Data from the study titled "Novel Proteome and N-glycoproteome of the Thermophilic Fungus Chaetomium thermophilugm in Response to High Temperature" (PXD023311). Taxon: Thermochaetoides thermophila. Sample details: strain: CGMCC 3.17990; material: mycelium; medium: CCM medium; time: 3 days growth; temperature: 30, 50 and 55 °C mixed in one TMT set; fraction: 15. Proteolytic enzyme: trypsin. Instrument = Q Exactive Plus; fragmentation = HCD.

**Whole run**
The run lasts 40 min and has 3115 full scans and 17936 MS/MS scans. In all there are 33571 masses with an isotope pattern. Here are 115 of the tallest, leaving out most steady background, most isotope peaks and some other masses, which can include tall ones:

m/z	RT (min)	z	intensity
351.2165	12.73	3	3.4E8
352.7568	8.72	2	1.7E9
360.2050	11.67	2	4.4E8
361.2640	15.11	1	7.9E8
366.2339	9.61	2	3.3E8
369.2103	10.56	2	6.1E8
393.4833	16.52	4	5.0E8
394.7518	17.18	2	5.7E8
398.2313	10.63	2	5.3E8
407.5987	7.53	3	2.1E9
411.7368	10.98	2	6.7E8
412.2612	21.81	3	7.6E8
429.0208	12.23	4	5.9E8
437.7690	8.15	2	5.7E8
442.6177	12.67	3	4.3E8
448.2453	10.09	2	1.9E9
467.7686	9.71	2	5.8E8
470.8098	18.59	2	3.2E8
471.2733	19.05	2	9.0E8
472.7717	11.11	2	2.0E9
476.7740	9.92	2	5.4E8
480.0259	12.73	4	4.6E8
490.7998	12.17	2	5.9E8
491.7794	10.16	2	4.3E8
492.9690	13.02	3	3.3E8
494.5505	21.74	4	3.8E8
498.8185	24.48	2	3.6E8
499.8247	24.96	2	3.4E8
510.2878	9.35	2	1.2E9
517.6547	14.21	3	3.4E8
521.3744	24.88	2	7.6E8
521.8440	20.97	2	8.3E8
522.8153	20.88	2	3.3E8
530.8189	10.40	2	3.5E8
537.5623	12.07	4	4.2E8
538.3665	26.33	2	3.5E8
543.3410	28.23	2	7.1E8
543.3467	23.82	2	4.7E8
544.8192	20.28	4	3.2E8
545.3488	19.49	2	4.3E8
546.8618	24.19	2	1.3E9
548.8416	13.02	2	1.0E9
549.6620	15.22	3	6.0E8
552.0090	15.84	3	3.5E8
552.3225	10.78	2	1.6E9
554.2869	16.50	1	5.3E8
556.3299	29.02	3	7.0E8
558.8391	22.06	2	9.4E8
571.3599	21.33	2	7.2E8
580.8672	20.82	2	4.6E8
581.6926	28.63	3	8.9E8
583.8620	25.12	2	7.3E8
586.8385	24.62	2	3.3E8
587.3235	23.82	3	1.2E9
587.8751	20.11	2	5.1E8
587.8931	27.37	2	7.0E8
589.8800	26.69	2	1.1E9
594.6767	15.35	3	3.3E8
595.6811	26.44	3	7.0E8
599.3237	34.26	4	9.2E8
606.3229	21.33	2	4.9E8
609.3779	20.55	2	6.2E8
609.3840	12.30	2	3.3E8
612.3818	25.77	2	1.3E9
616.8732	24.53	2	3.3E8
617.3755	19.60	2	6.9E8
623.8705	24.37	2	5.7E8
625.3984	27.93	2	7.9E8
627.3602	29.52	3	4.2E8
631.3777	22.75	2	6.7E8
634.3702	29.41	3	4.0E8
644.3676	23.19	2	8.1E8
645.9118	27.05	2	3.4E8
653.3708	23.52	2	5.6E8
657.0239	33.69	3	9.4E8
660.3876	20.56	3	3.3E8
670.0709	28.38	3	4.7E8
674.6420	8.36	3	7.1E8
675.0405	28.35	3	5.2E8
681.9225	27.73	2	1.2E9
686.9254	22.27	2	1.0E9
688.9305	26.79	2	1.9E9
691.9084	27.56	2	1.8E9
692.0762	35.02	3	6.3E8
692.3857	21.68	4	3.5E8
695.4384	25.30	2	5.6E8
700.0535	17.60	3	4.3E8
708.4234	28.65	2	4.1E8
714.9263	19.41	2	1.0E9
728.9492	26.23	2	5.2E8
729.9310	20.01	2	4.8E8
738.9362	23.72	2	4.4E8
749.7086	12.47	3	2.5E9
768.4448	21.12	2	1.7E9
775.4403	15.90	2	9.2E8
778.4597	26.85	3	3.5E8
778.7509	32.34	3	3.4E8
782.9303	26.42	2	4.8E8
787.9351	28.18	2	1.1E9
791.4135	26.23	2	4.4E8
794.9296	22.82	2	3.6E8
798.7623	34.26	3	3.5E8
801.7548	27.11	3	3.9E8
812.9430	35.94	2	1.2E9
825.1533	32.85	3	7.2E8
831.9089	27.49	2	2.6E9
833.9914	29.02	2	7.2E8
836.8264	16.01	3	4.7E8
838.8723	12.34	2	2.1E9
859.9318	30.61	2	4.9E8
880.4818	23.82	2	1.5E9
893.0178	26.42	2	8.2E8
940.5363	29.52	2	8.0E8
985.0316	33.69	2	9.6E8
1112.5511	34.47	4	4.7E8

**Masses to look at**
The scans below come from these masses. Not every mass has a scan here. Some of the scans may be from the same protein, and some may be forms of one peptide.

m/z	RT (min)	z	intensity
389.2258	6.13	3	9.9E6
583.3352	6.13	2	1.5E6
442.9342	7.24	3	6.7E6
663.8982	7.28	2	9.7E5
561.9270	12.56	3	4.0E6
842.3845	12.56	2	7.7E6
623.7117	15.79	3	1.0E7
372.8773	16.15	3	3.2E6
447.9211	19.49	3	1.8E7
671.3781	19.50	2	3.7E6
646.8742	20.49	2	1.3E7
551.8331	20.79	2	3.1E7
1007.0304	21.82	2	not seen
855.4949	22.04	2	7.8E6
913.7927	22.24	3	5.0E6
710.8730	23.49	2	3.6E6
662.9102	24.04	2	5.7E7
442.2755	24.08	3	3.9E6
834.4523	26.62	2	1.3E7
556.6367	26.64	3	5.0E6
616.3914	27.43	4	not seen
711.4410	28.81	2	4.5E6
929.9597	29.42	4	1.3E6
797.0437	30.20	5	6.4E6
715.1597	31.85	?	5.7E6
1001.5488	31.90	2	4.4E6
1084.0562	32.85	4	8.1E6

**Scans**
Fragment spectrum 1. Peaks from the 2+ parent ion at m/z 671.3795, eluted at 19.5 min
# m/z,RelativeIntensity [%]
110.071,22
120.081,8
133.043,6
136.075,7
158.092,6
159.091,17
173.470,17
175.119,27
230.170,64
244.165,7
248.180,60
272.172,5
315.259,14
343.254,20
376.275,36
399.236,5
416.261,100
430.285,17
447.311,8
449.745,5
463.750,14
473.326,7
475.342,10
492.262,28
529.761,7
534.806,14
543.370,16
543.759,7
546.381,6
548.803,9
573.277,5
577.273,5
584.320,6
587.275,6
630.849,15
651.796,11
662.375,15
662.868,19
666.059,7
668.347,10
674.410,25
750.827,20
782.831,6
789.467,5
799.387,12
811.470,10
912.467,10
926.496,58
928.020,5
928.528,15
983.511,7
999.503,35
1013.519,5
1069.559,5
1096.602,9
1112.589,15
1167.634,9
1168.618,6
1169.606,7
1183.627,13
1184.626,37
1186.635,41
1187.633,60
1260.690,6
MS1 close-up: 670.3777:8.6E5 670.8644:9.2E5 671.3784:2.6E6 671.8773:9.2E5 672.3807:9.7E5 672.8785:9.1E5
Peak labels: 175.119 [y1 +R] | 416.261 [y4 +GLA] | 668.347 [y6 +HD] | 799.387 [y7 +M] | 912.467 [y8 +L] | 999.503 [y9 +S] | 343.254 [b1 +[TMT6plex]-L] | 430.285 [b2 +S] | 543.370 [b3 +L] | 674.410 [b4 +M] | 811.470 [b5 +H] | 926.496 [b6 +D] | 463.750 [b6^2] | 983.511 [b7 +G] | 492.262 [b7^2] | 1096.602 [b8 +L] | 548.803 [b8^2] | 1167.634 [b9 +A] | 584.320 [b9^2] | 158.092 [y1-NH3] | 399.236 [y4-NH3] | 315.259 [a1] | 662.375 [parent-H2O^2] | 662.868 [parent-NH3^2] | 110.071 [immonium H] | 230.170 [intact tag]
Interpretation: [TMT6plex]-LSLMHDGLAR (confidence 99%)
From: 40S ribosomal protein S12 (CTHT_0070080, G0SHH9, Chaetomium thermophilum)

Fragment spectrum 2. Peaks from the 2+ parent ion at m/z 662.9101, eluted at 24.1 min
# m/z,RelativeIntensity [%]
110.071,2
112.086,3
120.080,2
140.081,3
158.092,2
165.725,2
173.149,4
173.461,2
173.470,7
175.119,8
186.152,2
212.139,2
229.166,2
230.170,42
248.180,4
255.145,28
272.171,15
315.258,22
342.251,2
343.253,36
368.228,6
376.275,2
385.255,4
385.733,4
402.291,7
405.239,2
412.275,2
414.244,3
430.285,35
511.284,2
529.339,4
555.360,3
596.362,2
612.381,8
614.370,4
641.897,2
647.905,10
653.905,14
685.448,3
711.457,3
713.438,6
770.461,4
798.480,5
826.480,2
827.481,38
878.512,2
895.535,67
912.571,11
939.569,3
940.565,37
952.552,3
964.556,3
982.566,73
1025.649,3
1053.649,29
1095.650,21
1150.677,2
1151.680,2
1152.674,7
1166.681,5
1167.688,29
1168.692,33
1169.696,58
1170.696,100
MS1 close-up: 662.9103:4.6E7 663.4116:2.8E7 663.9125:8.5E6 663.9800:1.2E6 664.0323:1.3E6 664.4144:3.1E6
Peak labels: 175.119 [y1 +R] | 272.171 [y2 +P] | 385.255 [y3 +L] | 555.360 [y5 +GI] | 612.381 [y6 +G] | 711.457 [y7 +V] | 798.480 [y8 +S] | 895.535 [y9 +P] | 982.566 [y10 +S] | 343.253 [b1 +[TMT6plex]-L] | 430.285 [b2 +S] | 614.370 [b4 +PS] | 713.438 [b5 +V] | 770.461 [b6 +G] | 827.481 [b7 +G] | 940.565 [b8 +I] | 1053.649 [b9 +L] | 158.092 [y1-NH3] | 255.145 [y2-NH3] | 368.228 [y3-NH3] | 878.512 [y9-NH3] | 964.556 [y10-H2O] | 412.275 [b2-H2O] | 596.362 [b4-H2O] | 315.258 [a1] | 402.291 [a2] | 685.448 [a5] | 912.571 [a8] | 1025.649 [a9] | 653.905 [parent-H2O^2] | 511.284 [internal-PSVGGI] | 112.086 [immonium R-NH3] | 230.170 [intact tag]
Interpretation: [TMT6plex]-LSPSVGGILPR (confidence 99%)
From: Uncharacterized protein (CTHT_0020030, G0S382, Chaetomium thermophilum)

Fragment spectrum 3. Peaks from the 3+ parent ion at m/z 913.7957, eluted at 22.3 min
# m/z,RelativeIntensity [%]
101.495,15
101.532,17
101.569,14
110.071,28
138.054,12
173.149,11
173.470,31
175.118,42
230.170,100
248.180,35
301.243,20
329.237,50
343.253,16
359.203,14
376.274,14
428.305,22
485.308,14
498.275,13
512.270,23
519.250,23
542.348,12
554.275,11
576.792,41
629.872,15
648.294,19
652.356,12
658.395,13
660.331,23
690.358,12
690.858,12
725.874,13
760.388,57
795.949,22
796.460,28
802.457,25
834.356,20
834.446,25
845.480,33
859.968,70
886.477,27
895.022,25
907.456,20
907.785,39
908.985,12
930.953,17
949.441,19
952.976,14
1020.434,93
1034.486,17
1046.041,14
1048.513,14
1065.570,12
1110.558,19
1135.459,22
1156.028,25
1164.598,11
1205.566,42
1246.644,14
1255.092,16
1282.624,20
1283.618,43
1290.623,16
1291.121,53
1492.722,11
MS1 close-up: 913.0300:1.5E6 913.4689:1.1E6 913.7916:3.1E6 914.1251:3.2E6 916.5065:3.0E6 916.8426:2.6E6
Peak labels: 175.118 [y1 +R] | 519.250 [y4 +SQE] | 648.294 [y5 +E] | 834.356 [y7 +GE] | 1020.434 [y8 +W] | 1135.459 [y9 +D] | 1492.722 [y10 +K[TMT6plex]] | 1156.028 [y17^2] | 1205.566 [y18^2 +V] | 329.237 [b1 +[TMT6plex]-V] | 428.305 [b2 +V] | 542.348 [b3 +N] | 949.441 [b6 +C[Carbamidomethyl]SC[Carbamidomethyl]] | 1048.513 [b7 +V] | 1246.644 [b9 +VV] | 802.457 [b10^2 +K[TMT6plex]] | 859.968 [b11^2 +D] | 1046.041 [b14^2 +WGE] | 1110.558 [b15^2 +E] | 1282.624 [b18^2 +SQE] | 301.243 [a1] | 907.456 [parent-H2O^3] | 907.785 [parent-NH3^3] | 230.170 [intact tag]
Interpretation: [TMT6plex]-VVNC[Carbamidomethyl]SC[Carbamidomethyl]VVVK[TMT6plex]DWGEESQER as its M+1 isotope (confidence 99%)
From: 40S ribosomal protein S12 (CTHT_0070080, G0SHH9, Chaetomium thermophilum)

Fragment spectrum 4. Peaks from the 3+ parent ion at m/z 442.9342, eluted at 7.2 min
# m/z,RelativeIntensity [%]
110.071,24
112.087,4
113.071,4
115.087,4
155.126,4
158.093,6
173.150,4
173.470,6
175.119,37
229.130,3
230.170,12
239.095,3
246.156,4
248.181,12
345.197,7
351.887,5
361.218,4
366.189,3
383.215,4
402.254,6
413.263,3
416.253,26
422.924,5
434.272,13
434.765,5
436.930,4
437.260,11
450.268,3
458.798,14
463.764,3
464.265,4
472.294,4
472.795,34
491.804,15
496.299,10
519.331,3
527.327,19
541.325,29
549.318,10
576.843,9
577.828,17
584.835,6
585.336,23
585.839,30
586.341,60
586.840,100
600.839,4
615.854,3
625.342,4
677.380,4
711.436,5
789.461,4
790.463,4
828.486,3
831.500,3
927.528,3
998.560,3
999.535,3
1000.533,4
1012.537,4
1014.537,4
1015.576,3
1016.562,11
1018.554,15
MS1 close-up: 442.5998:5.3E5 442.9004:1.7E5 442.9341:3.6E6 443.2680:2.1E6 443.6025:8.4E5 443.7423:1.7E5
Peak labels: 175.119 [y1 +R] | 246.156 [y2 +A] | 383.215 [y3 +H] | 496.299 [y4 +L] | 625.342 [y5 +E] | 491.804 [y6^2 +K[TMT6plex]] | 345.197 [b1 +[TMT6plex]-D] | 831.500 [b3 +K[TMT6plex]E] | 416.253 [b3^2] | 472.795 [b4^2 +L] | 541.325 [b5^2 +H] | 576.843 [b6^2 +A] | 158.093 [y1-NH3] | 229.130 [y2-NH3] | 366.189 [y3-NH3] | 436.930 [parent-H2O^3] | 437.260 [parent-NH3^3] | 110.071 [immonium H] | 112.087 [immonium R-NH3] | 230.170 [intact tag]
Interpretation: [TMT6plex]-DK[TMT6plex]ELHAR (confidence 99%)
From: Uncharacterized protein (CTHT_0020030, G0S382, Chaetomium thermophilum)

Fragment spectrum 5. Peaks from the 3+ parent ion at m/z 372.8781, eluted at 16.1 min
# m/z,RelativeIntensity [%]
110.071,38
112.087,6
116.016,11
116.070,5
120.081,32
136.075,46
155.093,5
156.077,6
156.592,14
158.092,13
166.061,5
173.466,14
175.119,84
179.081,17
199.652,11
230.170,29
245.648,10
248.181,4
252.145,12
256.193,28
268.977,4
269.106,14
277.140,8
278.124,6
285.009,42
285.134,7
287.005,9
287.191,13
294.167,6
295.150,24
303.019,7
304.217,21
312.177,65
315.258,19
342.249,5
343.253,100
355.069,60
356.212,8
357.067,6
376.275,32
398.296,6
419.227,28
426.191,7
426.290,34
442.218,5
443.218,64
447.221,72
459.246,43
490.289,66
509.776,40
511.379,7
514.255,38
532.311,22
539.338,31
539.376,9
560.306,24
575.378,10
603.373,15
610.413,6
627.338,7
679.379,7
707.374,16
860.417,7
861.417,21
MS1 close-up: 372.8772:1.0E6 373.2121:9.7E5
Peak labels: 175.119 [y1 +R] | 312.177 [y2 +H] | 156.592 [y2^2] | 443.218 [y3 +M] | 514.255 [y4 +A] | 627.338 [y5 +L] | 343.253 [b1 +[TMT6plex]-L] | 490.289 [b2 +M[Oxidation]] | 603.373 [b3 +L] | 158.092 [y1-NH3] | 294.167 [y2-H2O] | 295.150 [y2-NH3] | 426.191 [y3-NH3] | 426.290 [b2-CH4SO] | 539.376 [b3-CH4SO] | 610.413 [b4-CH4SO] | 315.258 [a1] | 575.378 [a3] | 110.071 [immonium H] | 112.087 [immonium R-NH3] | 230.170 [intact tag]
Interpretation: [TMT6plex]-LM[Oxidation]LAMHR (confidence 99%)
From: Ribosomal protein S8-like protein (CTHT_0055170, G0SBX8, Chaetomium thermophilum)

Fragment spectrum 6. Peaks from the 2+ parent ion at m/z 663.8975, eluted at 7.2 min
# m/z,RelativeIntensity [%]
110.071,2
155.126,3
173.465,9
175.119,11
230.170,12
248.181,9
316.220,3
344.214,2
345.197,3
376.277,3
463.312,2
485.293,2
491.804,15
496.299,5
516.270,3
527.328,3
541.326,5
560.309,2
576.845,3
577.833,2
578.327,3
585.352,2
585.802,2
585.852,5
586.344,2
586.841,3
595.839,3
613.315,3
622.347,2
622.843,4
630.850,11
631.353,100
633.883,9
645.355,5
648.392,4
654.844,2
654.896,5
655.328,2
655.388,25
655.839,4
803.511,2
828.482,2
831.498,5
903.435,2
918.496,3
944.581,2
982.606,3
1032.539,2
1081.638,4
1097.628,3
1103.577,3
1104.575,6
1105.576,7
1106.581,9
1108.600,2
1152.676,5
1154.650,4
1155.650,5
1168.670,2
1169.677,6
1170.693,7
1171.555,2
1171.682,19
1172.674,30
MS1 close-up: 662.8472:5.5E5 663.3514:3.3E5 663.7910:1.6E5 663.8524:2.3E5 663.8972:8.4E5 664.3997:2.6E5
Same neutral mass as scan 4, in a different charge state and at about the same time. The peaks in common include scan 4's b1, b3, b5^2, b6^2, y1, y4 and y6^2.
Peak labels: 175.119 [y1 +R] | 496.299 [y4 +LHA] | 982.606 [y6 +K[TMT6plex]E] | 491.804 [y6^2] | 345.197 [b1 +[TMT6plex]-D] | 831.498 [b3 +K[TMT6plex]E] | 944.581 [b4 +L] | 1081.638 [b5 +H] | 541.326 [b5^2] | 1152.676 [b6 +A] | 576.845 [b6^2] | 803.511 [a3] | 654.896 [parent-H2O^2] | 655.388 [parent-NH3^2] | 110.071 [immonium H] | 230.170 [intact tag]
Interpretation: [TMT6plex]-DK[TMT6plex]ELHAR (confidence 80%)
From: Uncharacterized protein (CTHT_0020030, G0S382, Chaetomium thermophilum), if the peptide is right

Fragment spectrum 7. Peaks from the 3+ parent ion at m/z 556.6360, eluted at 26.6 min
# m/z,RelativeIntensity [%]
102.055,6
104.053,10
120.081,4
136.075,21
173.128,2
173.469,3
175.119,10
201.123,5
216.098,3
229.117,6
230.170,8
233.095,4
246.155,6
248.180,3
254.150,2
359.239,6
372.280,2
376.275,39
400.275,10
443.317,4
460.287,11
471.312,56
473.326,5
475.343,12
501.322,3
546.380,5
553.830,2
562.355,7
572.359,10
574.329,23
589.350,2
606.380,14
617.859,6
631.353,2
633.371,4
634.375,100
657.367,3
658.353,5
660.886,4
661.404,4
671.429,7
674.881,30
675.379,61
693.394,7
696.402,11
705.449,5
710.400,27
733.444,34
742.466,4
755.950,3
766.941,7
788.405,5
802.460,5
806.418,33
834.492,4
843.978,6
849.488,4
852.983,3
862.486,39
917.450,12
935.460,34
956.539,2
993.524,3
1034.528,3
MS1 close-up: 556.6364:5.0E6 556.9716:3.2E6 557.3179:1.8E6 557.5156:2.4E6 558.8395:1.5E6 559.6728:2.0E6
Peak labels: 175.119 [y1 +R] | 246.155 [y2 +A] | 359.239 [y3 +L] | 460.287 [y4 +T] | 574.329 [y5 +N] | 675.379 [y6 +T] | 806.418 [y7 +M] | 935.460 [y8 +E] | 1034.528 [y9 +V] | 400.275 [b2 +[TMT6plex]-GL] | 471.312 [b3 +A] | 634.375 [b4 +Y] | 733.444 [b5 +V] | 862.486 [b6 +E] | 993.524 [b7 +M] | 657.367 [y6-H2O] | 658.353 [y6-NH3] | 788.405 [y7-H2O] | 917.450 [y8-H2O] | 372.280 [a2] | 443.317 [a3] | 606.380 [a4] | 705.449 [a5] | 834.492 [a6] | 201.123 [internal-VE-CO] | 216.098 [internal-TN] | 229.117 [internal-VE] | 233.095 [internal-MT] | 102.055 [immonium E] | 104.053 [immonium M] | 136.075 [immonium Y] | 230.170 [intact tag]
Interpretation: [TMT6plex]-GLAYVEMTNTLAR (confidence 99%)
From: Uncharacterized protein (CTHT_0020030, G0S382, Chaetomium thermophilum)

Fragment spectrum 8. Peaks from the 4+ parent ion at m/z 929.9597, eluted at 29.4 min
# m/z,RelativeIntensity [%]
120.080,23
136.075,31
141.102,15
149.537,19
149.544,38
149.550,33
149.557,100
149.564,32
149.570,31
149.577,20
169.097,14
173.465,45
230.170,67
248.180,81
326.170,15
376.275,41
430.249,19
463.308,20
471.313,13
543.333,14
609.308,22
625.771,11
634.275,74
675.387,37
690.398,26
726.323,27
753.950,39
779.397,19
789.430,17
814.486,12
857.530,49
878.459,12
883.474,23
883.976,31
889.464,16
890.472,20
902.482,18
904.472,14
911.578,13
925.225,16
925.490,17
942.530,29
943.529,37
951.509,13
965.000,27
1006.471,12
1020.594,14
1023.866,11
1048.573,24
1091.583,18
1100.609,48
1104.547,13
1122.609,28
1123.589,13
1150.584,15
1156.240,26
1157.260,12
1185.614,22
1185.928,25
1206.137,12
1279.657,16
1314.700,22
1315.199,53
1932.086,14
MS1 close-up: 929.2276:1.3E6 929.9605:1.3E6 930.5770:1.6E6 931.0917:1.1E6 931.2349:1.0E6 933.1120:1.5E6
Peak labels: 376.275 [y1 +K[TMT6plex]] | 463.308 [y2 +S] | 675.387 [y4 +PD] | 789.430 [y5 +N] | 890.472 [y6 +T] | 1100.609 [y8 +PL] | 609.308 [b3 +[TMT6plex]-TDY] | 1006.471 [b7] | 136.075 [immonium Y] | 230.170 [intact tag]
Interpretation: [TMT6plex]-TDYPGNENM[Oxidation]IIPLDTYPGNTYPLTNPDSK[TMT6plex] as its M+2 isotope (confidence 65%); else [TMT6plex]-TDYPGNENM[Oxidation]IIPLDTYPGN[Deamidated]TYPLTNPDSK[TMT6plex] as its M+1 isotope (confidence 20%)
A deamidated peptide is hard to tell from a heavier isotope of the unmodified one.
From: Uncharacterized protein (CTHT_0009310, G0S0A3, Chaetomium thermophilum)

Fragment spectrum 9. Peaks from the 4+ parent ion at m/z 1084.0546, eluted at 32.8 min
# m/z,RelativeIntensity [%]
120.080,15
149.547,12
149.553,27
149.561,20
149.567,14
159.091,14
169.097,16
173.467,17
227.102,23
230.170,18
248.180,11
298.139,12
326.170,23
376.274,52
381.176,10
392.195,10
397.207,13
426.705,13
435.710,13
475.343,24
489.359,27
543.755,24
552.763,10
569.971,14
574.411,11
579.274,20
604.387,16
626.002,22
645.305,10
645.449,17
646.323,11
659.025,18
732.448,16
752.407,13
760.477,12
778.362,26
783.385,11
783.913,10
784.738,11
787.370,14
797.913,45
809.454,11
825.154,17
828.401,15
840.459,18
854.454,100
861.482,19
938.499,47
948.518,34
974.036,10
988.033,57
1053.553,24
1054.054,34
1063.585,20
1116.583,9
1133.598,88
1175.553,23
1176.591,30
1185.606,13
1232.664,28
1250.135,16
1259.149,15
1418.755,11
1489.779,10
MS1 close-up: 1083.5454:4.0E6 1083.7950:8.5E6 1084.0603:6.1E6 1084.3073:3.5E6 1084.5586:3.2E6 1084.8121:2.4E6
Peak labels: nothing assigned
Interpretation: no peptide assigned

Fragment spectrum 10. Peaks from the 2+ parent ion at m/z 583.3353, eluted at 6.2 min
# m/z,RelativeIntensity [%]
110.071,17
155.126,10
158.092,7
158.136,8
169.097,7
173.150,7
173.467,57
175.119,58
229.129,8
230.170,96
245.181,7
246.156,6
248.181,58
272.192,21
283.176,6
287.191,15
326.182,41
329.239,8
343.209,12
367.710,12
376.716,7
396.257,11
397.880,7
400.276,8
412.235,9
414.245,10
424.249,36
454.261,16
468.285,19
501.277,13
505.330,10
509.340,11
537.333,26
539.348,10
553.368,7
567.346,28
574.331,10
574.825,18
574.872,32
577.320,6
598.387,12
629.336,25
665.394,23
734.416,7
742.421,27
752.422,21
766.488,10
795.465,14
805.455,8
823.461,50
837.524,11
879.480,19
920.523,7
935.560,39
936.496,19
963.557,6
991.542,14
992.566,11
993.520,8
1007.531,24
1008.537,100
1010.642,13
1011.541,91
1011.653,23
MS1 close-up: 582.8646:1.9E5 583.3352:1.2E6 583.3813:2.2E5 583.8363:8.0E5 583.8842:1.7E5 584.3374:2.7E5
Peak labels: 175.119 [y1 +R] | 246.156 [y2 +A] | 343.209 [y3 +P] | 414.245 [y4 +A] | 501.277 [y5 +S] | 629.336 [y6 +Q] | 742.421 [y7 +I] | 879.480 [y8 +H] | 287.191 [b1 +[TMT6plex]-G] | 424.249 [b2 +H] | 537.333 [b3 +I] | 665.394 [b4 +Q] | 752.422 [b5 +S] | 376.716 [b5^2] | 823.461 [b6 +A] | 412.235 [b6^2] | 920.523 [b7 +P] | 991.542 [b8 +A] | 158.092 [y1-NH3] | 229.129 [y2-NH3] | 326.182 [y3-NH3] | 734.416 [b5-H2O] | 367.710 [b5-H2O^2] | 805.455 [b6-H2O] | 396.257 [a2] | 509.340 [a3] | 795.465 [a6] | 963.557 [a8] | 574.331 [parent-H2O^2] | 574.825 [parent-NH3^2] | 110.071 [immonium H] | 230.170 [intact tag]
Interpretation: [TMT6plex]-GHIQSAPAR (confidence 99%)
From: Cytochrome c oxidase polypeptide V (CTHT_0001220, G0RZ05, Chaetomium thermophilum)

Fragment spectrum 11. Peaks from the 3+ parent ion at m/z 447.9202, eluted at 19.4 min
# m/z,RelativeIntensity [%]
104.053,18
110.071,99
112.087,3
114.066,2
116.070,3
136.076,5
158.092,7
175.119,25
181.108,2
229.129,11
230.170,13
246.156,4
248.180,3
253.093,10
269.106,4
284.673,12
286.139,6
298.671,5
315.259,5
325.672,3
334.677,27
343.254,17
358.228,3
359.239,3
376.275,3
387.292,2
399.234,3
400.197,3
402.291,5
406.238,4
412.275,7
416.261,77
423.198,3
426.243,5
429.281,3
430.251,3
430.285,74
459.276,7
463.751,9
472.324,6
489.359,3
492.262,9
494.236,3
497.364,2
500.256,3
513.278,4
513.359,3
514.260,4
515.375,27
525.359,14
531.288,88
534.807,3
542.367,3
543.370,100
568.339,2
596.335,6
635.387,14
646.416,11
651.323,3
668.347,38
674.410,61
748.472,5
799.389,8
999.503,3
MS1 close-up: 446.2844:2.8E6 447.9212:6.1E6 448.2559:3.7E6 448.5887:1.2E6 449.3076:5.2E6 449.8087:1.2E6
The same neutral mass as scan 1, at another charge and at about the same time. Recurring here: scan 1's b4, b6^2, b7^2, y1, y4, y6, y7 and y9.
Peak labels: 175.119 [y1 +R] | 246.156 [y2 +A] | 359.239 [y3 +L] | 416.261 [y4 +G] | 531.288 [y5 +D] | 668.347 [y6 +H] | 334.677 [y6^2] | 799.389 [y7 +M] | 400.197 [y7^2] | 999.503 [y9 +SL] | 500.256 [y9^2] | 343.254 [b1 +[TMT6plex]-L] | 430.285 [b2 +S] | 543.370 [b3 +L] | 674.410 [b4 +M] | 406.238 [b5^2 +H] | 463.751 [b6^2 +D] | 492.262 [b7^2 +G] | 158.092 [y1-NH3] | 229.129 [y2-NH3] | 399.234 [y4-NH3] | 513.278 [y5-H2O] | 514.260 [y5-NH3] | 651.323 [y6-NH3] | 325.672 [y6-H2O^2] | 412.275 [b2-H2O] | 525.359 [b3-H2O] | 315.259 [a1] | 402.291 [a2] | 515.375 [a3] | 646.416 [a4] | 253.093 [internal-HD] | 269.106 [internal-MH] | 286.139 [internal-DGL] | 423.198 [internal-HDGL] | 104.053 [immonium M] | 110.071 [immonium H] | 112.087 [immonium R-NH3] | 230.170 [intact tag]
Interpretation: [TMT6plex]-LSLMHDGLAR (confidence 99%)
From: 40S ribosomal protein S12 (CTHT_0070080, G0SHH9, Chaetomium thermophilum)

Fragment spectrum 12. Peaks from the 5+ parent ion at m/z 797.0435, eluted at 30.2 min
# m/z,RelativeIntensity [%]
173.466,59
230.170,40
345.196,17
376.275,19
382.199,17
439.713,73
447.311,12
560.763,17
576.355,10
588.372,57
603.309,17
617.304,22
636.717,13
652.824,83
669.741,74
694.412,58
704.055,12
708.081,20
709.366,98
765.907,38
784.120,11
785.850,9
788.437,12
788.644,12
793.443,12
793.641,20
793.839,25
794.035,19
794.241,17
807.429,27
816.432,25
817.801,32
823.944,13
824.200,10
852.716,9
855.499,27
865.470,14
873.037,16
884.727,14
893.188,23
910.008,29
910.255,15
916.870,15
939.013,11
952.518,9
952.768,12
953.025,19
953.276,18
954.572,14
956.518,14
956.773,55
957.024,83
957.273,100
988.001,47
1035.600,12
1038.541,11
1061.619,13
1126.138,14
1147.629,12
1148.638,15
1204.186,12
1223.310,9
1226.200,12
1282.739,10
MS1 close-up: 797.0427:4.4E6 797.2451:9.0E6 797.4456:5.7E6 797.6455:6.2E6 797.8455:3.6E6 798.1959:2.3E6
Peak labels: 376.275 [y1 +K[TMT6plex]] | 447.311 [y2 +A] | 576.355 [y3 +E] | 588.372 [y6^2 +K[TMT6plex]EL] | 694.412 [y8^2 +PD] | 873.037 [y9^2 +K[TMT6plex]] | 954.572 [y10^2 +Y] | 636.717 [y10^3] | 669.741 [y11^3 +V] | 1061.619 [y12^2 +D] | 708.081 [y12^3] | 1126.138 [y13^2 +E] | 784.120 [y14^3 +V] | 1226.200 [y15^2 +T] | 817.801 [y15^3] | 1282.739 [y16^2 +I] | 855.499 [y16^3] | 893.188 [y17^3 +I] | 916.870 [y18^3 +A] | 345.196 [b1 +[TMT6plex]-D] | 382.199 [b4^2 +FRD] | 439.713 [b5^2 +D] | 560.763 [b7^2 +QN] | 617.304 [b8^2 +L] | 652.824 [b9^2 +A] | 709.366 [b10^2 +I] | 765.907 [b11^2 +I] | 816.432 [b12^2 +T] | 988.001 [b15^2 +VED] | 865.470 [b18^3 +VYK[TMT6plex]] | 807.429 [b12-H2O^2] | 793.443 [parent-H2O^5] | 793.641 [parent-NH3^5] | 230.170 [intact tag] | 793.839 [parent-NH3^5 M+1] | 794.035 [parent-NH3^5 M+2] | 794.241 [parent-NH3^5 M+3]
Interpretation: [TMT6plex]-DFRDDQNLAIITVEDVYK[TMT6plex]PDK[TMT6plex]ELEAK[TMT6plex] (confidence 99%)
From: Sulfate adenylyltransferase (MET3, G0S120, Chaetomium thermophilum)

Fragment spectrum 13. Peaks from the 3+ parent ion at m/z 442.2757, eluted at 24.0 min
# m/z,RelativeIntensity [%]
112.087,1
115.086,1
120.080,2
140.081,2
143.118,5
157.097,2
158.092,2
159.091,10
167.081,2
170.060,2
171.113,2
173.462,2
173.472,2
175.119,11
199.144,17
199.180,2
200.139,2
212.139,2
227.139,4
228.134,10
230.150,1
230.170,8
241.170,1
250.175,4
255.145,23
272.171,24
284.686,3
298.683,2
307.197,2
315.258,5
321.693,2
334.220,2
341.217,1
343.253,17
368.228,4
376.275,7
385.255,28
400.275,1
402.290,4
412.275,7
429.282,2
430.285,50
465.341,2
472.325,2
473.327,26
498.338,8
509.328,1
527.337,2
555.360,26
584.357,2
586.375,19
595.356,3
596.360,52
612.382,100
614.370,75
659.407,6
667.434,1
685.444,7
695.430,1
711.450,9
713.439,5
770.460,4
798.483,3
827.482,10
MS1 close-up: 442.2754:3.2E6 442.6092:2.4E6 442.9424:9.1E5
Same neutral mass as scan 2, at another charge and at about the same time. Recurring here: that scan's b7, y1, y2, y3, y5, y6, y7 and y8.
Peak labels: 175.119 [y1 +R] | 272.171 [y2 +P] | 385.255 [y3 +L] | 498.338 [y4 +I] | 555.360 [y5 +G] | 612.382 [y6 +G] | 711.450 [y7 +V] | 798.483 [y8 +S] | 343.253 [b1 +[TMT6plex]-L] | 430.285 [b2 +S] | 527.337 [b3 +P] | 614.370 [b4 +S] | 713.439 [b5 +V] | 770.460 [b6 +G] | 827.482 [b7 +G] | 158.092 [y1-NH3] | 255.145 [y2-NH3] | 368.228 [y3-NH3] | 595.356 [y6-NH3] | 412.275 [b2-H2O] | 509.328 [b3-H2O] | 596.360 [b4-H2O] | 695.430 [b5-H2O] | 315.258 [a1] | 402.290 [a2] | 586.375 [a4] | 685.444 [a5] | 143.118 [internal-GI-CO] | 157.097 [internal-VG] | 171.113 [internal-GI] | 228.134 [internal-GGI] | 341.217 [internal-GGIL] | 112.087 [immonium R-NH3] | 230.170 [intact tag]
Interpretation: [TMT6plex]-LSPSVGGILPR (confidence 99%)
From: Uncharacterized protein (CTHT_0020030, G0S382, Chaetomium thermophilum)

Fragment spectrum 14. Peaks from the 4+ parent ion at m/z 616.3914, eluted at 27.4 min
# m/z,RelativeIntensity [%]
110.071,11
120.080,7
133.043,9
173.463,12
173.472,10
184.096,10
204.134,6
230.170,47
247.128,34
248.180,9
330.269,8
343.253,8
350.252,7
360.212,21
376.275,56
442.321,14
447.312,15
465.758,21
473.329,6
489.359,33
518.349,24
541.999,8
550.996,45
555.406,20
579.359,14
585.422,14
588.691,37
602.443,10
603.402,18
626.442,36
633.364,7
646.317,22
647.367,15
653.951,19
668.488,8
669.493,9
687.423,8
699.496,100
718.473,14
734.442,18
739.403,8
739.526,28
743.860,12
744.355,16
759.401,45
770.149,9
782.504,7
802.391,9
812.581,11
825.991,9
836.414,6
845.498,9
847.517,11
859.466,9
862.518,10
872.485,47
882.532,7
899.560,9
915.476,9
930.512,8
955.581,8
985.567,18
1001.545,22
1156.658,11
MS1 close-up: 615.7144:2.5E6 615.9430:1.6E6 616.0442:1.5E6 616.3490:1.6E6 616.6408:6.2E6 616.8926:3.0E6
Peak labels: 376.275 [y1 +K[TMT6plex]] | 489.359 [y2 +I] | 602.443 [y3 +L] | 699.496 [y4 +P] | 350.252 [y4^2] | 812.581 [y5 +I] | 585.422 [y6^2 +K[TMT6plex]] | 653.951 [y7^2 +H] | 718.473 [y8^2 +E] | 782.504 [y9^2 +Q] | 862.518 [y10^2 +C[Carbamidomethyl]] | 343.253 [b1 +[TMT6plex]-L] | 442.321 [b2 +V] | 555.406 [b3 +I] | 626.442 [b4 +A] | 739.526 [b5 +L] | 899.560 [b6 +C[Carbamidomethyl]] | 1156.658 [b8 +QE] | 647.367 [b9^2 +H] | 825.991 [b10^2 +K[TMT6plex]] | 550.996 [b10^3] | 882.532 [b11^2 +I] | 588.691 [b11^3] | 110.071 [immonium H] | 133.043 [immonium C(cam)] | 230.170 [intact tag]
Interpretation: [TMT6plex]-LVIALC[Carbamidomethyl]QEHK[TMT6plex]IPLIK[TMT6plex] (confidence 99%)
From: 40S ribosomal protein S12 (CTHT_0070080, G0SHH9, Chaetomium thermophilum)

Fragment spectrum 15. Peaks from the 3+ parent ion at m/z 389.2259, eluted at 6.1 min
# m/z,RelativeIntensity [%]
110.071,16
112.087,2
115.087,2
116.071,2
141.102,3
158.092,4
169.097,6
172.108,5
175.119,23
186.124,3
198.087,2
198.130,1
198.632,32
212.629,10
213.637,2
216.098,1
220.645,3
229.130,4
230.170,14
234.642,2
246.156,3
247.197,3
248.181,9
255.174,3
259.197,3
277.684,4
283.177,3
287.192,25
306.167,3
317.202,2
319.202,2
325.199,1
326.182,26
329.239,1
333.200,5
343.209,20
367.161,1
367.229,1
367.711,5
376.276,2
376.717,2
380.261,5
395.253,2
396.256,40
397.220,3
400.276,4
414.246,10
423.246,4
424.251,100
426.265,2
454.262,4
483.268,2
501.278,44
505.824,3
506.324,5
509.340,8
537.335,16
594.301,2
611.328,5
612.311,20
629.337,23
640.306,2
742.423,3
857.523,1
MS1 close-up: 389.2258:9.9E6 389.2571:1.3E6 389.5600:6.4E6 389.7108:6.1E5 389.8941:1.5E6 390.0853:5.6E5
The same neutral mass as scan 10, in a different charge state and at about the same time. Shared peaks include that scan's b5^2, y1, y2, y3, y4, y5, y6 and y7.
Peak labels: 175.119 [y1 +R] | 246.156 [y2 +A] | 343.209 [y3 +P] | 172.108 [y3^2] | 414.246 [y4 +A] | 501.278 [y5 +S] | 629.337 [y6 +Q] | 742.423 [y7 +I] | 287.192 [b1 +[TMT6plex]-G] | 424.251 [b2 +H] | 212.629 [b2^2] | 537.335 [b3 +I] | 333.200 [b4^2 +Q] | 376.717 [b5^2 +S] | 158.092 [y1-NH3] | 229.130 [y2-NH3] | 325.199 [y3-H2O] | 326.182 [y3-NH3] | 397.220 [y4-NH3] | 483.268 [y5-H2O] | 611.328 [y6-H2O] | 612.311 [y6-NH3] | 306.167 [y6-H2O^2] | 367.711 [b5-H2O^2] | 259.197 [a1] | 396.256 [a2] | 509.340 [a3] | 141.102 [internal-AP-CO] | 169.097 [internal-AP] | 198.087 [internal-QS-H2O] | 216.098 [internal-QS] | 110.071 [immonium H] | 112.087 [immonium R-NH3] | 230.170 [intact tag]
Interpretation: [TMT6plex]-GHIQSAPAR (confidence 99%)
From: Cytochrome c oxidase polypeptide V (CTHT_0001220, G0RZ05, Chaetomium thermophilum)

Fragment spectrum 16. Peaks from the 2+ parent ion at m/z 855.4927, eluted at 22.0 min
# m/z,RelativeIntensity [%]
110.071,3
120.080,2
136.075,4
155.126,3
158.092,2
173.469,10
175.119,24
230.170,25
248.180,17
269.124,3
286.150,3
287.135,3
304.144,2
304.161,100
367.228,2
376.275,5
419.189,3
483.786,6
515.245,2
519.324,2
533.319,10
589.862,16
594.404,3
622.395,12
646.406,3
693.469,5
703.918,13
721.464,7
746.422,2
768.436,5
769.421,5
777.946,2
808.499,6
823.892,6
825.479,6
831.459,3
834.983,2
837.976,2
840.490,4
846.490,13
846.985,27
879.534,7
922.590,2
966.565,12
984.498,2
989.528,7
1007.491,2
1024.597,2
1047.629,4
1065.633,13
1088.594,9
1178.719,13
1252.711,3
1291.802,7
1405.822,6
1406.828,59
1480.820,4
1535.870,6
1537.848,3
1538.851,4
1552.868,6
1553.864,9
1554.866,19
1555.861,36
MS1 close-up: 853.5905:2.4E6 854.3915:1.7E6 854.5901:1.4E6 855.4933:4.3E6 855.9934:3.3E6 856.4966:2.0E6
Peak labels: nothing assigned
Interpretation: no confident match

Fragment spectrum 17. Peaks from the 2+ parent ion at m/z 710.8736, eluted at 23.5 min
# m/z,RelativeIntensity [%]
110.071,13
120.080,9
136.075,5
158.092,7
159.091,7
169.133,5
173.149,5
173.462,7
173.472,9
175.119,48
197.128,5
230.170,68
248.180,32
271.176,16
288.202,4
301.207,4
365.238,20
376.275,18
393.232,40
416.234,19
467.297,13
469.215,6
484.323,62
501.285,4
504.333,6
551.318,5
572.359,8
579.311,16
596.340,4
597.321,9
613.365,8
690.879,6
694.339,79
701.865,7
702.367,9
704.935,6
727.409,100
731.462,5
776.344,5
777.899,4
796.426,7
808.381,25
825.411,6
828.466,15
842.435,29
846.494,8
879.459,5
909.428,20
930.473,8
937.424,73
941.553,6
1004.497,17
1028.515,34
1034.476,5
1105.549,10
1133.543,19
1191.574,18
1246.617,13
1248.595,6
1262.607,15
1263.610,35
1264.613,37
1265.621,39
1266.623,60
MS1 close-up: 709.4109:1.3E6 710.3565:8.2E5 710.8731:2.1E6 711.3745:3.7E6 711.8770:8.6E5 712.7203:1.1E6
Peak labels: 175.119 [y1 +R] | 288.202 [y2 +L] | 484.323 [y4 +PV] | 613.365 [y5 +E] | 727.409 [y6 +N] | 842.435 [y7 +N[Deamidated]] | 1028.515 [y8 +W] | 393.232 [b1 +[TMT6plex]-Y] | 579.311 [b2 +W] | 694.339 [b3 +N[Deamidated]] | 808.381 [b4 +N] | 937.424 [b5 +E] | 1034.476 [b6 +P] | 1133.543 [b7 +V] | 1246.617 [b8 +L] | 158.092 [y1-NH3] | 271.176 [y2-NH3] | 467.297 [y4-NH3] | 596.340 [y5-NH3] | 825.411 [y7-NH3] | 365.238 [a1] | 551.318 [a2] | 909.428 [a5] | 1105.549 [a7] | 701.865 [parent-H2O^2] | 169.133 [internal-PV-CO] | 197.128 [internal-PV] | 136.075 [immonium Y] | 159.091 [immonium W] | 230.170 [intact tag] | 702.367 [parent-H2O^2 M+1]
Interpretation: [TMT6plex]-YWN[Deamidated]NEPVLR (confidence 99%)
From: Ribosomal protein S8-like protein (CTHT_0055170, G0SBX8, Chaetomium thermophilum)

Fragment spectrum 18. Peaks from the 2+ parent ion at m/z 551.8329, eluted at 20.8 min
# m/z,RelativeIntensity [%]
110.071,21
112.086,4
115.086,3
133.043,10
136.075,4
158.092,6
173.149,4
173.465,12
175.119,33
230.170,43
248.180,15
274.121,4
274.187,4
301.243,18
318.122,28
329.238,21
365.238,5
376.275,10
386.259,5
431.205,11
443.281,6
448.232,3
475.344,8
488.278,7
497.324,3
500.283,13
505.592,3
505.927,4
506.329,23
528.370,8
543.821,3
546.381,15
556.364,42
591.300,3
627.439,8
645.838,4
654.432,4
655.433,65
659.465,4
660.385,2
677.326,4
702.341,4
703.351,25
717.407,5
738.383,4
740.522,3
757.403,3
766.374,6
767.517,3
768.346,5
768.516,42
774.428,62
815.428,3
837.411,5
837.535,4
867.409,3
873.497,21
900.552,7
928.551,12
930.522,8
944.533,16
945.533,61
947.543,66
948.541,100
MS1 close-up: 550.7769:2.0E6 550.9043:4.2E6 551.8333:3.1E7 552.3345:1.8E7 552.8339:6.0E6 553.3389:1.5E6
Peak labels: 175.119 [y1 +R] | 448.232 [y3 +LC[Carbamidomethyl]] | 660.385 [y5 +LV] | 717.407 [y6 +G] | 774.428 [y7 +G] | 329.238 [b1 +[TMT6plex]-V] | 386.259 [b2 +G] | 443.281 [b3 +G] | 556.364 [b4 +L] | 655.433 [b5 +V] | 768.516 [b6 +L] | 928.551 [b7 +C[Carbamidomethyl]] | 158.092 [y1-NH3] | 318.122 [y2-NH3] | 431.205 [y3-NH3] | 757.403 [y7-NH3] | 301.243 [a1] | 528.370 [a4] | 627.439 [a5] | 740.522 [a6] | 900.552 [a7] | 112.086 [immonium R-NH3] | 133.043 [immonium C(cam)] | 230.170 [intact tag]
Interpretation: [TMT6plex]-VGGLVLC[Carbamidomethyl]R (confidence 99%)
From: Ribosomal protein S8-like protein (CTHT_0055170, G0SBX8, Chaetomium thermophilum)
Further peaks fit a co-eluting peptide: [TMT6plex]-FC[Carbamidomethyl]GTAALSDPEVR (3+), giving 274.187 [y2] | 500.283 [y4] | 702.341 [y6] | 766.374 [b5] | 815.428 [y7] | 837.411 [b6]

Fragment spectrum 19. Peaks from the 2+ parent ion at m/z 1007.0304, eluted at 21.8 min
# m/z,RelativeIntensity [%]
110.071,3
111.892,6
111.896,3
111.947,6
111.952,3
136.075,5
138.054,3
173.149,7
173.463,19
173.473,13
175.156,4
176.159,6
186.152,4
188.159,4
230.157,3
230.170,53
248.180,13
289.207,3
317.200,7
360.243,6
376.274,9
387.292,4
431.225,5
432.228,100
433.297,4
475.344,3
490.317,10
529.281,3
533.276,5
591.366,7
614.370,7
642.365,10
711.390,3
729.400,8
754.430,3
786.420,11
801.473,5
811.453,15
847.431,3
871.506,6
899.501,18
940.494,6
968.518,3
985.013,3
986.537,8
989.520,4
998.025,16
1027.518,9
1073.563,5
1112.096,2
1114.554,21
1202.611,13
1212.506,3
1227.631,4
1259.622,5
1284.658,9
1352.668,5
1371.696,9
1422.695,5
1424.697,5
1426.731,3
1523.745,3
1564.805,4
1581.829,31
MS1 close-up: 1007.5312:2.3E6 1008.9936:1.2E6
Peak labels: nothing assigned
Interpretation: unidentified

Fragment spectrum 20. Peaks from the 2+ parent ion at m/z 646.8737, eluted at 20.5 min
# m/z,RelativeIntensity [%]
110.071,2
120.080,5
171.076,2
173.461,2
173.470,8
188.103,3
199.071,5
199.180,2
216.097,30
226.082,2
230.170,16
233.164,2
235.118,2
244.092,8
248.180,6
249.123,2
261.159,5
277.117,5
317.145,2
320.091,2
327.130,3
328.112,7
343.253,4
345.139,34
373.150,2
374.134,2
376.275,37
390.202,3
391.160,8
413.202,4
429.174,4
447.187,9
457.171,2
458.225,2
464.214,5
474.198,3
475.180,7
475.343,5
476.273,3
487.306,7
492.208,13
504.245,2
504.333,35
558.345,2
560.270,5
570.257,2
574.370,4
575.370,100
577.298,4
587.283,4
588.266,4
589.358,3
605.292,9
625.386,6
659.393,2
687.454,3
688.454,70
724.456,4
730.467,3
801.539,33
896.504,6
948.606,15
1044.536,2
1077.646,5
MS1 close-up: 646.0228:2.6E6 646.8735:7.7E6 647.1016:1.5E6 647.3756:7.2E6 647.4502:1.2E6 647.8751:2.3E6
Peak labels: 376.275 [y1 +K[TMT6plex]] | 504.333 [y2 +Q] | 575.370 [y3 +A] | 688.454 [y4 +I] | 801.539 [y5 +L] | 948.606 [y6 +F] | 1077.646 [y7 +E] | 216.097 [b2 +TN] | 345.139 [b3 +E] | 492.208 [b4 +F] | 605.292 [b5 +L] | 487.306 [y2-NH3] | 558.345 [y3-NH3] | 199.071 [b2-NH3] | 327.130 [b3-H2O] | 328.112 [b3-NH3] | 474.198 [b4-H2O] | 475.180 [b4-NH3] | 587.283 [b5-H2O] | 588.266 [b5-NH3] | 188.103 [a2] | 317.145 [a3] | 464.214 [a4] | 577.298 [a5] | 226.082 [internal-NE-H2O] | 233.164 [internal-FL-CO] | 244.092 [internal-NE] | 249.123 [internal-EF-CO] | 261.159 [internal-FL] | 277.117 [internal-EF] | 373.150 [internal-NEF-H2O] | 390.202 [internal-EFL] | 391.160 [internal-NEF] | 504.245 [internal-NEFL] | 120.080 [immonium F] | 230.170 [intact tag]
Interpretation: TNEFLIAQK[TMT6plex] (confidence 99%)
From: Cytochrome c oxidase polypeptide V (CTHT_0001220, G0RZ05, Chaetomium thermophilum)

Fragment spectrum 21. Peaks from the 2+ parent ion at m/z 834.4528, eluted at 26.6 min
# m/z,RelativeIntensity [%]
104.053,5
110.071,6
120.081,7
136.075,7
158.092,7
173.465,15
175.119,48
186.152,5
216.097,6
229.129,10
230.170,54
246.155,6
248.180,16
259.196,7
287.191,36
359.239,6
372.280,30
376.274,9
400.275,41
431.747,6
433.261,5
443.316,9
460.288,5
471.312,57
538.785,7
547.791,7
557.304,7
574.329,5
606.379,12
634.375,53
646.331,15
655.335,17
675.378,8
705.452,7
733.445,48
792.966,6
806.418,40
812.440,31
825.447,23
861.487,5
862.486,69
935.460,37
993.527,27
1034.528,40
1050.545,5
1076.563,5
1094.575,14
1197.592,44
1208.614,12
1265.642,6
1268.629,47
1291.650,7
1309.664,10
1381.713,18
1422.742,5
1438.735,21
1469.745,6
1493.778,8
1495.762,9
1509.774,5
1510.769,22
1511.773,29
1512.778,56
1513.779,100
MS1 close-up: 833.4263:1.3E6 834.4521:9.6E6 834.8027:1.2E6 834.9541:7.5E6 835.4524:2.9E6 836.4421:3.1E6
The same neutral mass as scan 7, at another charge and at about the same time. The peaks in common include that scan's y2, y3, y4, y5, y6, y7, y8 and y9.
Peak labels: 175.119 [y1 +R] | 246.155 [y2 +A] | 359.239 [y3 +L] | 460.288 [y4 +T] | 574.329 [y5 +N] | 675.378 [y6 +T] | 806.418 [y7 +M] | 935.460 [y8 +E] | 1034.528 [y9 +V] | 1197.592 [y10 +Y] | 1268.629 [y11 +A] | 1381.713 [y12 +L] | 287.191 [b1 +[TMT6plex]-G] | 400.275 [b2 +L] | 471.312 [b3 +A] | 634.375 [b4 +Y] | 733.445 [b5 +V] | 862.486 [b6 +E] | 993.527 [b7 +M] | 1094.575 [b8 +T] | 1208.614 [b9 +N] | 1309.664 [b10 +T] | 1422.742 [b11 +L] | 1493.778 [b12 +A] | 158.092 [y1-NH3] | 229.129 [y2-NH3] | 557.304 [y5-NH3] | 1076.563 [b8-H2O] | 1291.650 [b10-H2O] | 259.196 [a1] | 372.280 [a2] | 443.316 [a3] | 606.379 [a4] | 705.452 [a5] | 825.447 [parent-H2O^2] | 216.097 [internal-TN] | 104.053 [immonium M] | 136.075 [immonium Y] | 230.170 [intact tag]
Interpretation: [TMT6plex]-GLAYVEMTNTLAR (confidence 99%)
From: Uncharacterized protein (CTHT_0020030, G0S382, Chaetomium thermophilum)

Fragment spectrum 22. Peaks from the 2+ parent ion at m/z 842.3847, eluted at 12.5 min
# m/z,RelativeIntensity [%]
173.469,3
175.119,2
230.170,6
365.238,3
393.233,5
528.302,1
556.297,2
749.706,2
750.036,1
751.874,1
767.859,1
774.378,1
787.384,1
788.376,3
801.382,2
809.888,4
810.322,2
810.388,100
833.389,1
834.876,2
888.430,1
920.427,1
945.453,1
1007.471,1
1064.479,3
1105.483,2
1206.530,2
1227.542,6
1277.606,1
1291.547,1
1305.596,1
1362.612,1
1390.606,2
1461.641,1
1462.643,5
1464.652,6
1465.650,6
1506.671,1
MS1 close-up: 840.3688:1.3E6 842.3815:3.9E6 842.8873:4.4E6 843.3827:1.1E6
Peak labels: 175.119 [y1 +R] | 1291.547 [y12] | 393.233 [b1 +[TMT6plex]-Y] | 556.297 [b2 +Y] | 787.384 [b5 +GSS] | 888.430 [b6 +T] | 945.453 [b7 +G] | 1105.483 [b8 +C[Carbamidomethyl]] | 1206.530 [b9 +T] | 1305.596 [b10 +V] | 1362.612 [b11 +G] | 920.427 [y9-CH4SO] | 1064.479 [y11-CH4SO] | 1227.542 [y12-CH4SO] | 365.238 [a1] | 528.302 [a2] | 1277.606 [a10] | 810.388 [parent-CH4SO^2] | 833.389 [parent-H2O^2] | 230.170 [intact tag]
Interpretation: [TMT6plex]-YYGSSTGC[Carbamidomethyl]TVGM[Oxidation]R (confidence 90%)
From: Uncharacterized protein (CTHT_0009310, G0S0A3, Chaetomium thermophilum)

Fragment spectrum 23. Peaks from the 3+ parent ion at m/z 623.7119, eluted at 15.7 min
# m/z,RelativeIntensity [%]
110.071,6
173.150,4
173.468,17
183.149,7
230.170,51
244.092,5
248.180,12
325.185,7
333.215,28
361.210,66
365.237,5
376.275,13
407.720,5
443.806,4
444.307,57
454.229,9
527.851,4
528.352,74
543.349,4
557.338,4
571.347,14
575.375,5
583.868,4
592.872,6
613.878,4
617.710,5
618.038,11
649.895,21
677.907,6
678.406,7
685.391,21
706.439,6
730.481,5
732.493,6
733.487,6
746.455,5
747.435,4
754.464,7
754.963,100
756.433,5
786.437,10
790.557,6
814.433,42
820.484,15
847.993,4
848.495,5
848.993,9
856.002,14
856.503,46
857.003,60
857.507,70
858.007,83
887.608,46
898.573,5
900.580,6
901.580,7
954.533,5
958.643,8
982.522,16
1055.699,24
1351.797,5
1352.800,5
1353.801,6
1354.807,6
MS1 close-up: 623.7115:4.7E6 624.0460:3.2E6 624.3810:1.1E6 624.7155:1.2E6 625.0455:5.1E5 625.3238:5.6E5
Peak labels: 376.275 [y1 +K[TMT6plex]] | 790.557 [y3 +GK[TMT6plex]] | 887.608 [y4 +P] | 444.307 [y4^2] | 958.643 [y5 +A] | 1055.699 [y6 +P] | 528.352 [y6^2] | 592.872 [y7^2 +E] | 649.895 [y8^2 +N] | 706.439 [y9^2 +I] | 754.963 [y10^2 +P] | 361.210 [b1 +[TMT6plex]-M] | 571.347 [b3 +PI] | 685.391 [b4 +N] | 814.433 [b5 +E] | 982.522 [b7 +PA] | 747.435 [b10^2 +PGK[TMT6plex]] | 583.868 [y7-H2O^2] | 746.455 [y10-NH3^2] | 333.215 [a1] | 543.349 [a3] | 786.437 [a5] | 954.533 [a7] | 617.710 [parent-H2O^3] | 618.038 [parent-NH3^3] | 244.092 [internal-NE] | 325.185 [internal-PIN] | 454.229 [internal-PINE] | 230.170 [intact tag]
Interpretation: [TMT6plex]-MPINEPAPGK[TMT6plex]K[TMT6plex] (confidence 99%)
From: 4-hydroxyphenylpyruvate dioxygenase (CTHT_0002700, G0RZE7, Chaetomium thermophilum)

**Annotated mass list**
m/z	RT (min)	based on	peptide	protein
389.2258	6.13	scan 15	[TMT6plex]-GHIQSAPAR	Cytochrome c oxidase polypeptide V (G0RZ05)
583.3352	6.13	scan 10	[TMT6plex]-GHIQSAPAR	Cytochrome c oxidase polypeptide V (G0RZ05)
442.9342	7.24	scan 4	[TMT6plex]-DK[TMT6plex]ELHAR	Uncharacterized protein (G0S382)
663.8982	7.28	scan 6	[TMT6plex]-DK[TMT6plex]ELHAR (uncertain)	Uncharacterized protein (G0S382), if the peptide is right
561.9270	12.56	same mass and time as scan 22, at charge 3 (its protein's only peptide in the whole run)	[TMT6plex]-YYGSSTGC[Carbamidomethyl]TVGM[Oxidation]R	Uncharacterized protein (G0S0A3) (rests on one peptide)
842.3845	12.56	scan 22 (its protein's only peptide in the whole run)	[TMT6plex]-YYGSSTGC[Carbamidomethyl]TVGM[Oxidation]R	Uncharacterized protein (G0S0A3) (rests on one peptide)
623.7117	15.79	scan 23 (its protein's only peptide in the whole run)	[TMT6plex]-MPINEPAPGK[TMT6plex]K[TMT6plex]	4-hydroxyphenylpyruvate dioxygenase (G0RZE7) (rests on one peptide)
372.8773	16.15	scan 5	[TMT6plex]-LM[Oxidation]LAMHR	Ribosomal protein S8-like protein (G0SBX8)
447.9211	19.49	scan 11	[TMT6plex]-LSLMHDGLAR	40S ribosomal protein S12 (G0SHH9)
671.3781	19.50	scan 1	[TMT6plex]-LSLMHDGLAR	40S ribosomal protein S12 (G0SHH9)
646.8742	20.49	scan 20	TNEFLIAQK[TMT6plex]	Cytochrome c oxidase polypeptide V (G0RZ05)
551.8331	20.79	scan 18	[TMT6plex]-VGGLVLC[Carbamidomethyl]R	Ribosomal protein S8-like protein (G0SBX8)
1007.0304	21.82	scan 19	no label	-
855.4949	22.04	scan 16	no label	-
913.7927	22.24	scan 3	[TMT6plex]-VVNC[Carbamidomethyl]SC[Carbamidomethyl]VVVK[TMT6plex]DWGEESQER as its M+1 isotope	40S ribosomal protein S12 (G0SHH9)
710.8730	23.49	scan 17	[TMT6plex]-YWN[Deamidated]NEPVLR	Ribosomal protein S8-like protein (G0SBX8)
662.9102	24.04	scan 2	[TMT6plex]-LSPSVGGILPR	Uncharacterized protein (G0S382)
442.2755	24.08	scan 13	[TMT6plex]-LSPSVGGILPR	Uncharacterized protein (G0S382)
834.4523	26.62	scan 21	[TMT6plex]-GLAYVEMTNTLAR	Uncharacterized protein (G0S382)
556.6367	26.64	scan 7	[TMT6plex]-GLAYVEMTNTLAR	Uncharacterized protein (G0S382)
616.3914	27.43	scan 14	[TMT6plex]-LVIALC[Carbamidomethyl]QEHK[TMT6plex]IPLIK[TMT6plex]	40S ribosomal protein S12 (G0SHH9)
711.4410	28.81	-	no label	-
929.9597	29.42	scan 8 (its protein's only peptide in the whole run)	[TMT6plex]-TDYPGNENM[Oxidation]IIPLDTYPGNTYPLTNPDSK[TMT6plex] as its M+2 isotope (uncertain)	Uncharacterized protein (G0S0A3) (rests on one peptide)
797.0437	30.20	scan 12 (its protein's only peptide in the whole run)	[TMT6plex]-DFRDDQNLAIITVEDVYK[TMT6plex]PDK[TMT6plex]ELEAK[TMT6plex]	MET3 (rests on one peptide)
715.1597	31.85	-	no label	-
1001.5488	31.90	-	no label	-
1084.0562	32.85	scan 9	no label	-

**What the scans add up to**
- Scans 1, 3, 11 and 14: 3 peptides of 40S ribosomal protein S12 (CTHT_0070080, G0SHH9, Chaetomium thermophilum). These scans cover residues 36-45, 76-90 and 115-133 of its 144 residues.
- Scans 2, 4, 7, 13 and 21: 3 peptides of Uncharacterized protein (CTHT_0020030, G0S382, Chaetomium thermophilum). These scans cover residues 122-128, 367-377 and 461-473 of its 531 residues. Scan 6 may belong here too.
- Scans 5, 17 and 18: 3 peptides of Ribosomal protein S8-like protein (CTHT_0055170, G0SBX8, Chaetomium thermophilum). These scans cover residues 35-41, 85-93 and 152-159 of its 161 residues.
- Scans 8 and 22: 2 peptides of Uncharacterized protein (CTHT_0009310, G0S0A3, Chaetomium thermophilum). These scans cover residues 284-312 and 404-416 of its 429 residues.
- Scans 10, 15 and 20: 2 peptides of Cytochrome c oxidase polypeptide V (CTHT_0001220, G0RZ05, Chaetomium thermophilum). These scans cover residues 133-141 and 157-165 of its 166 residues.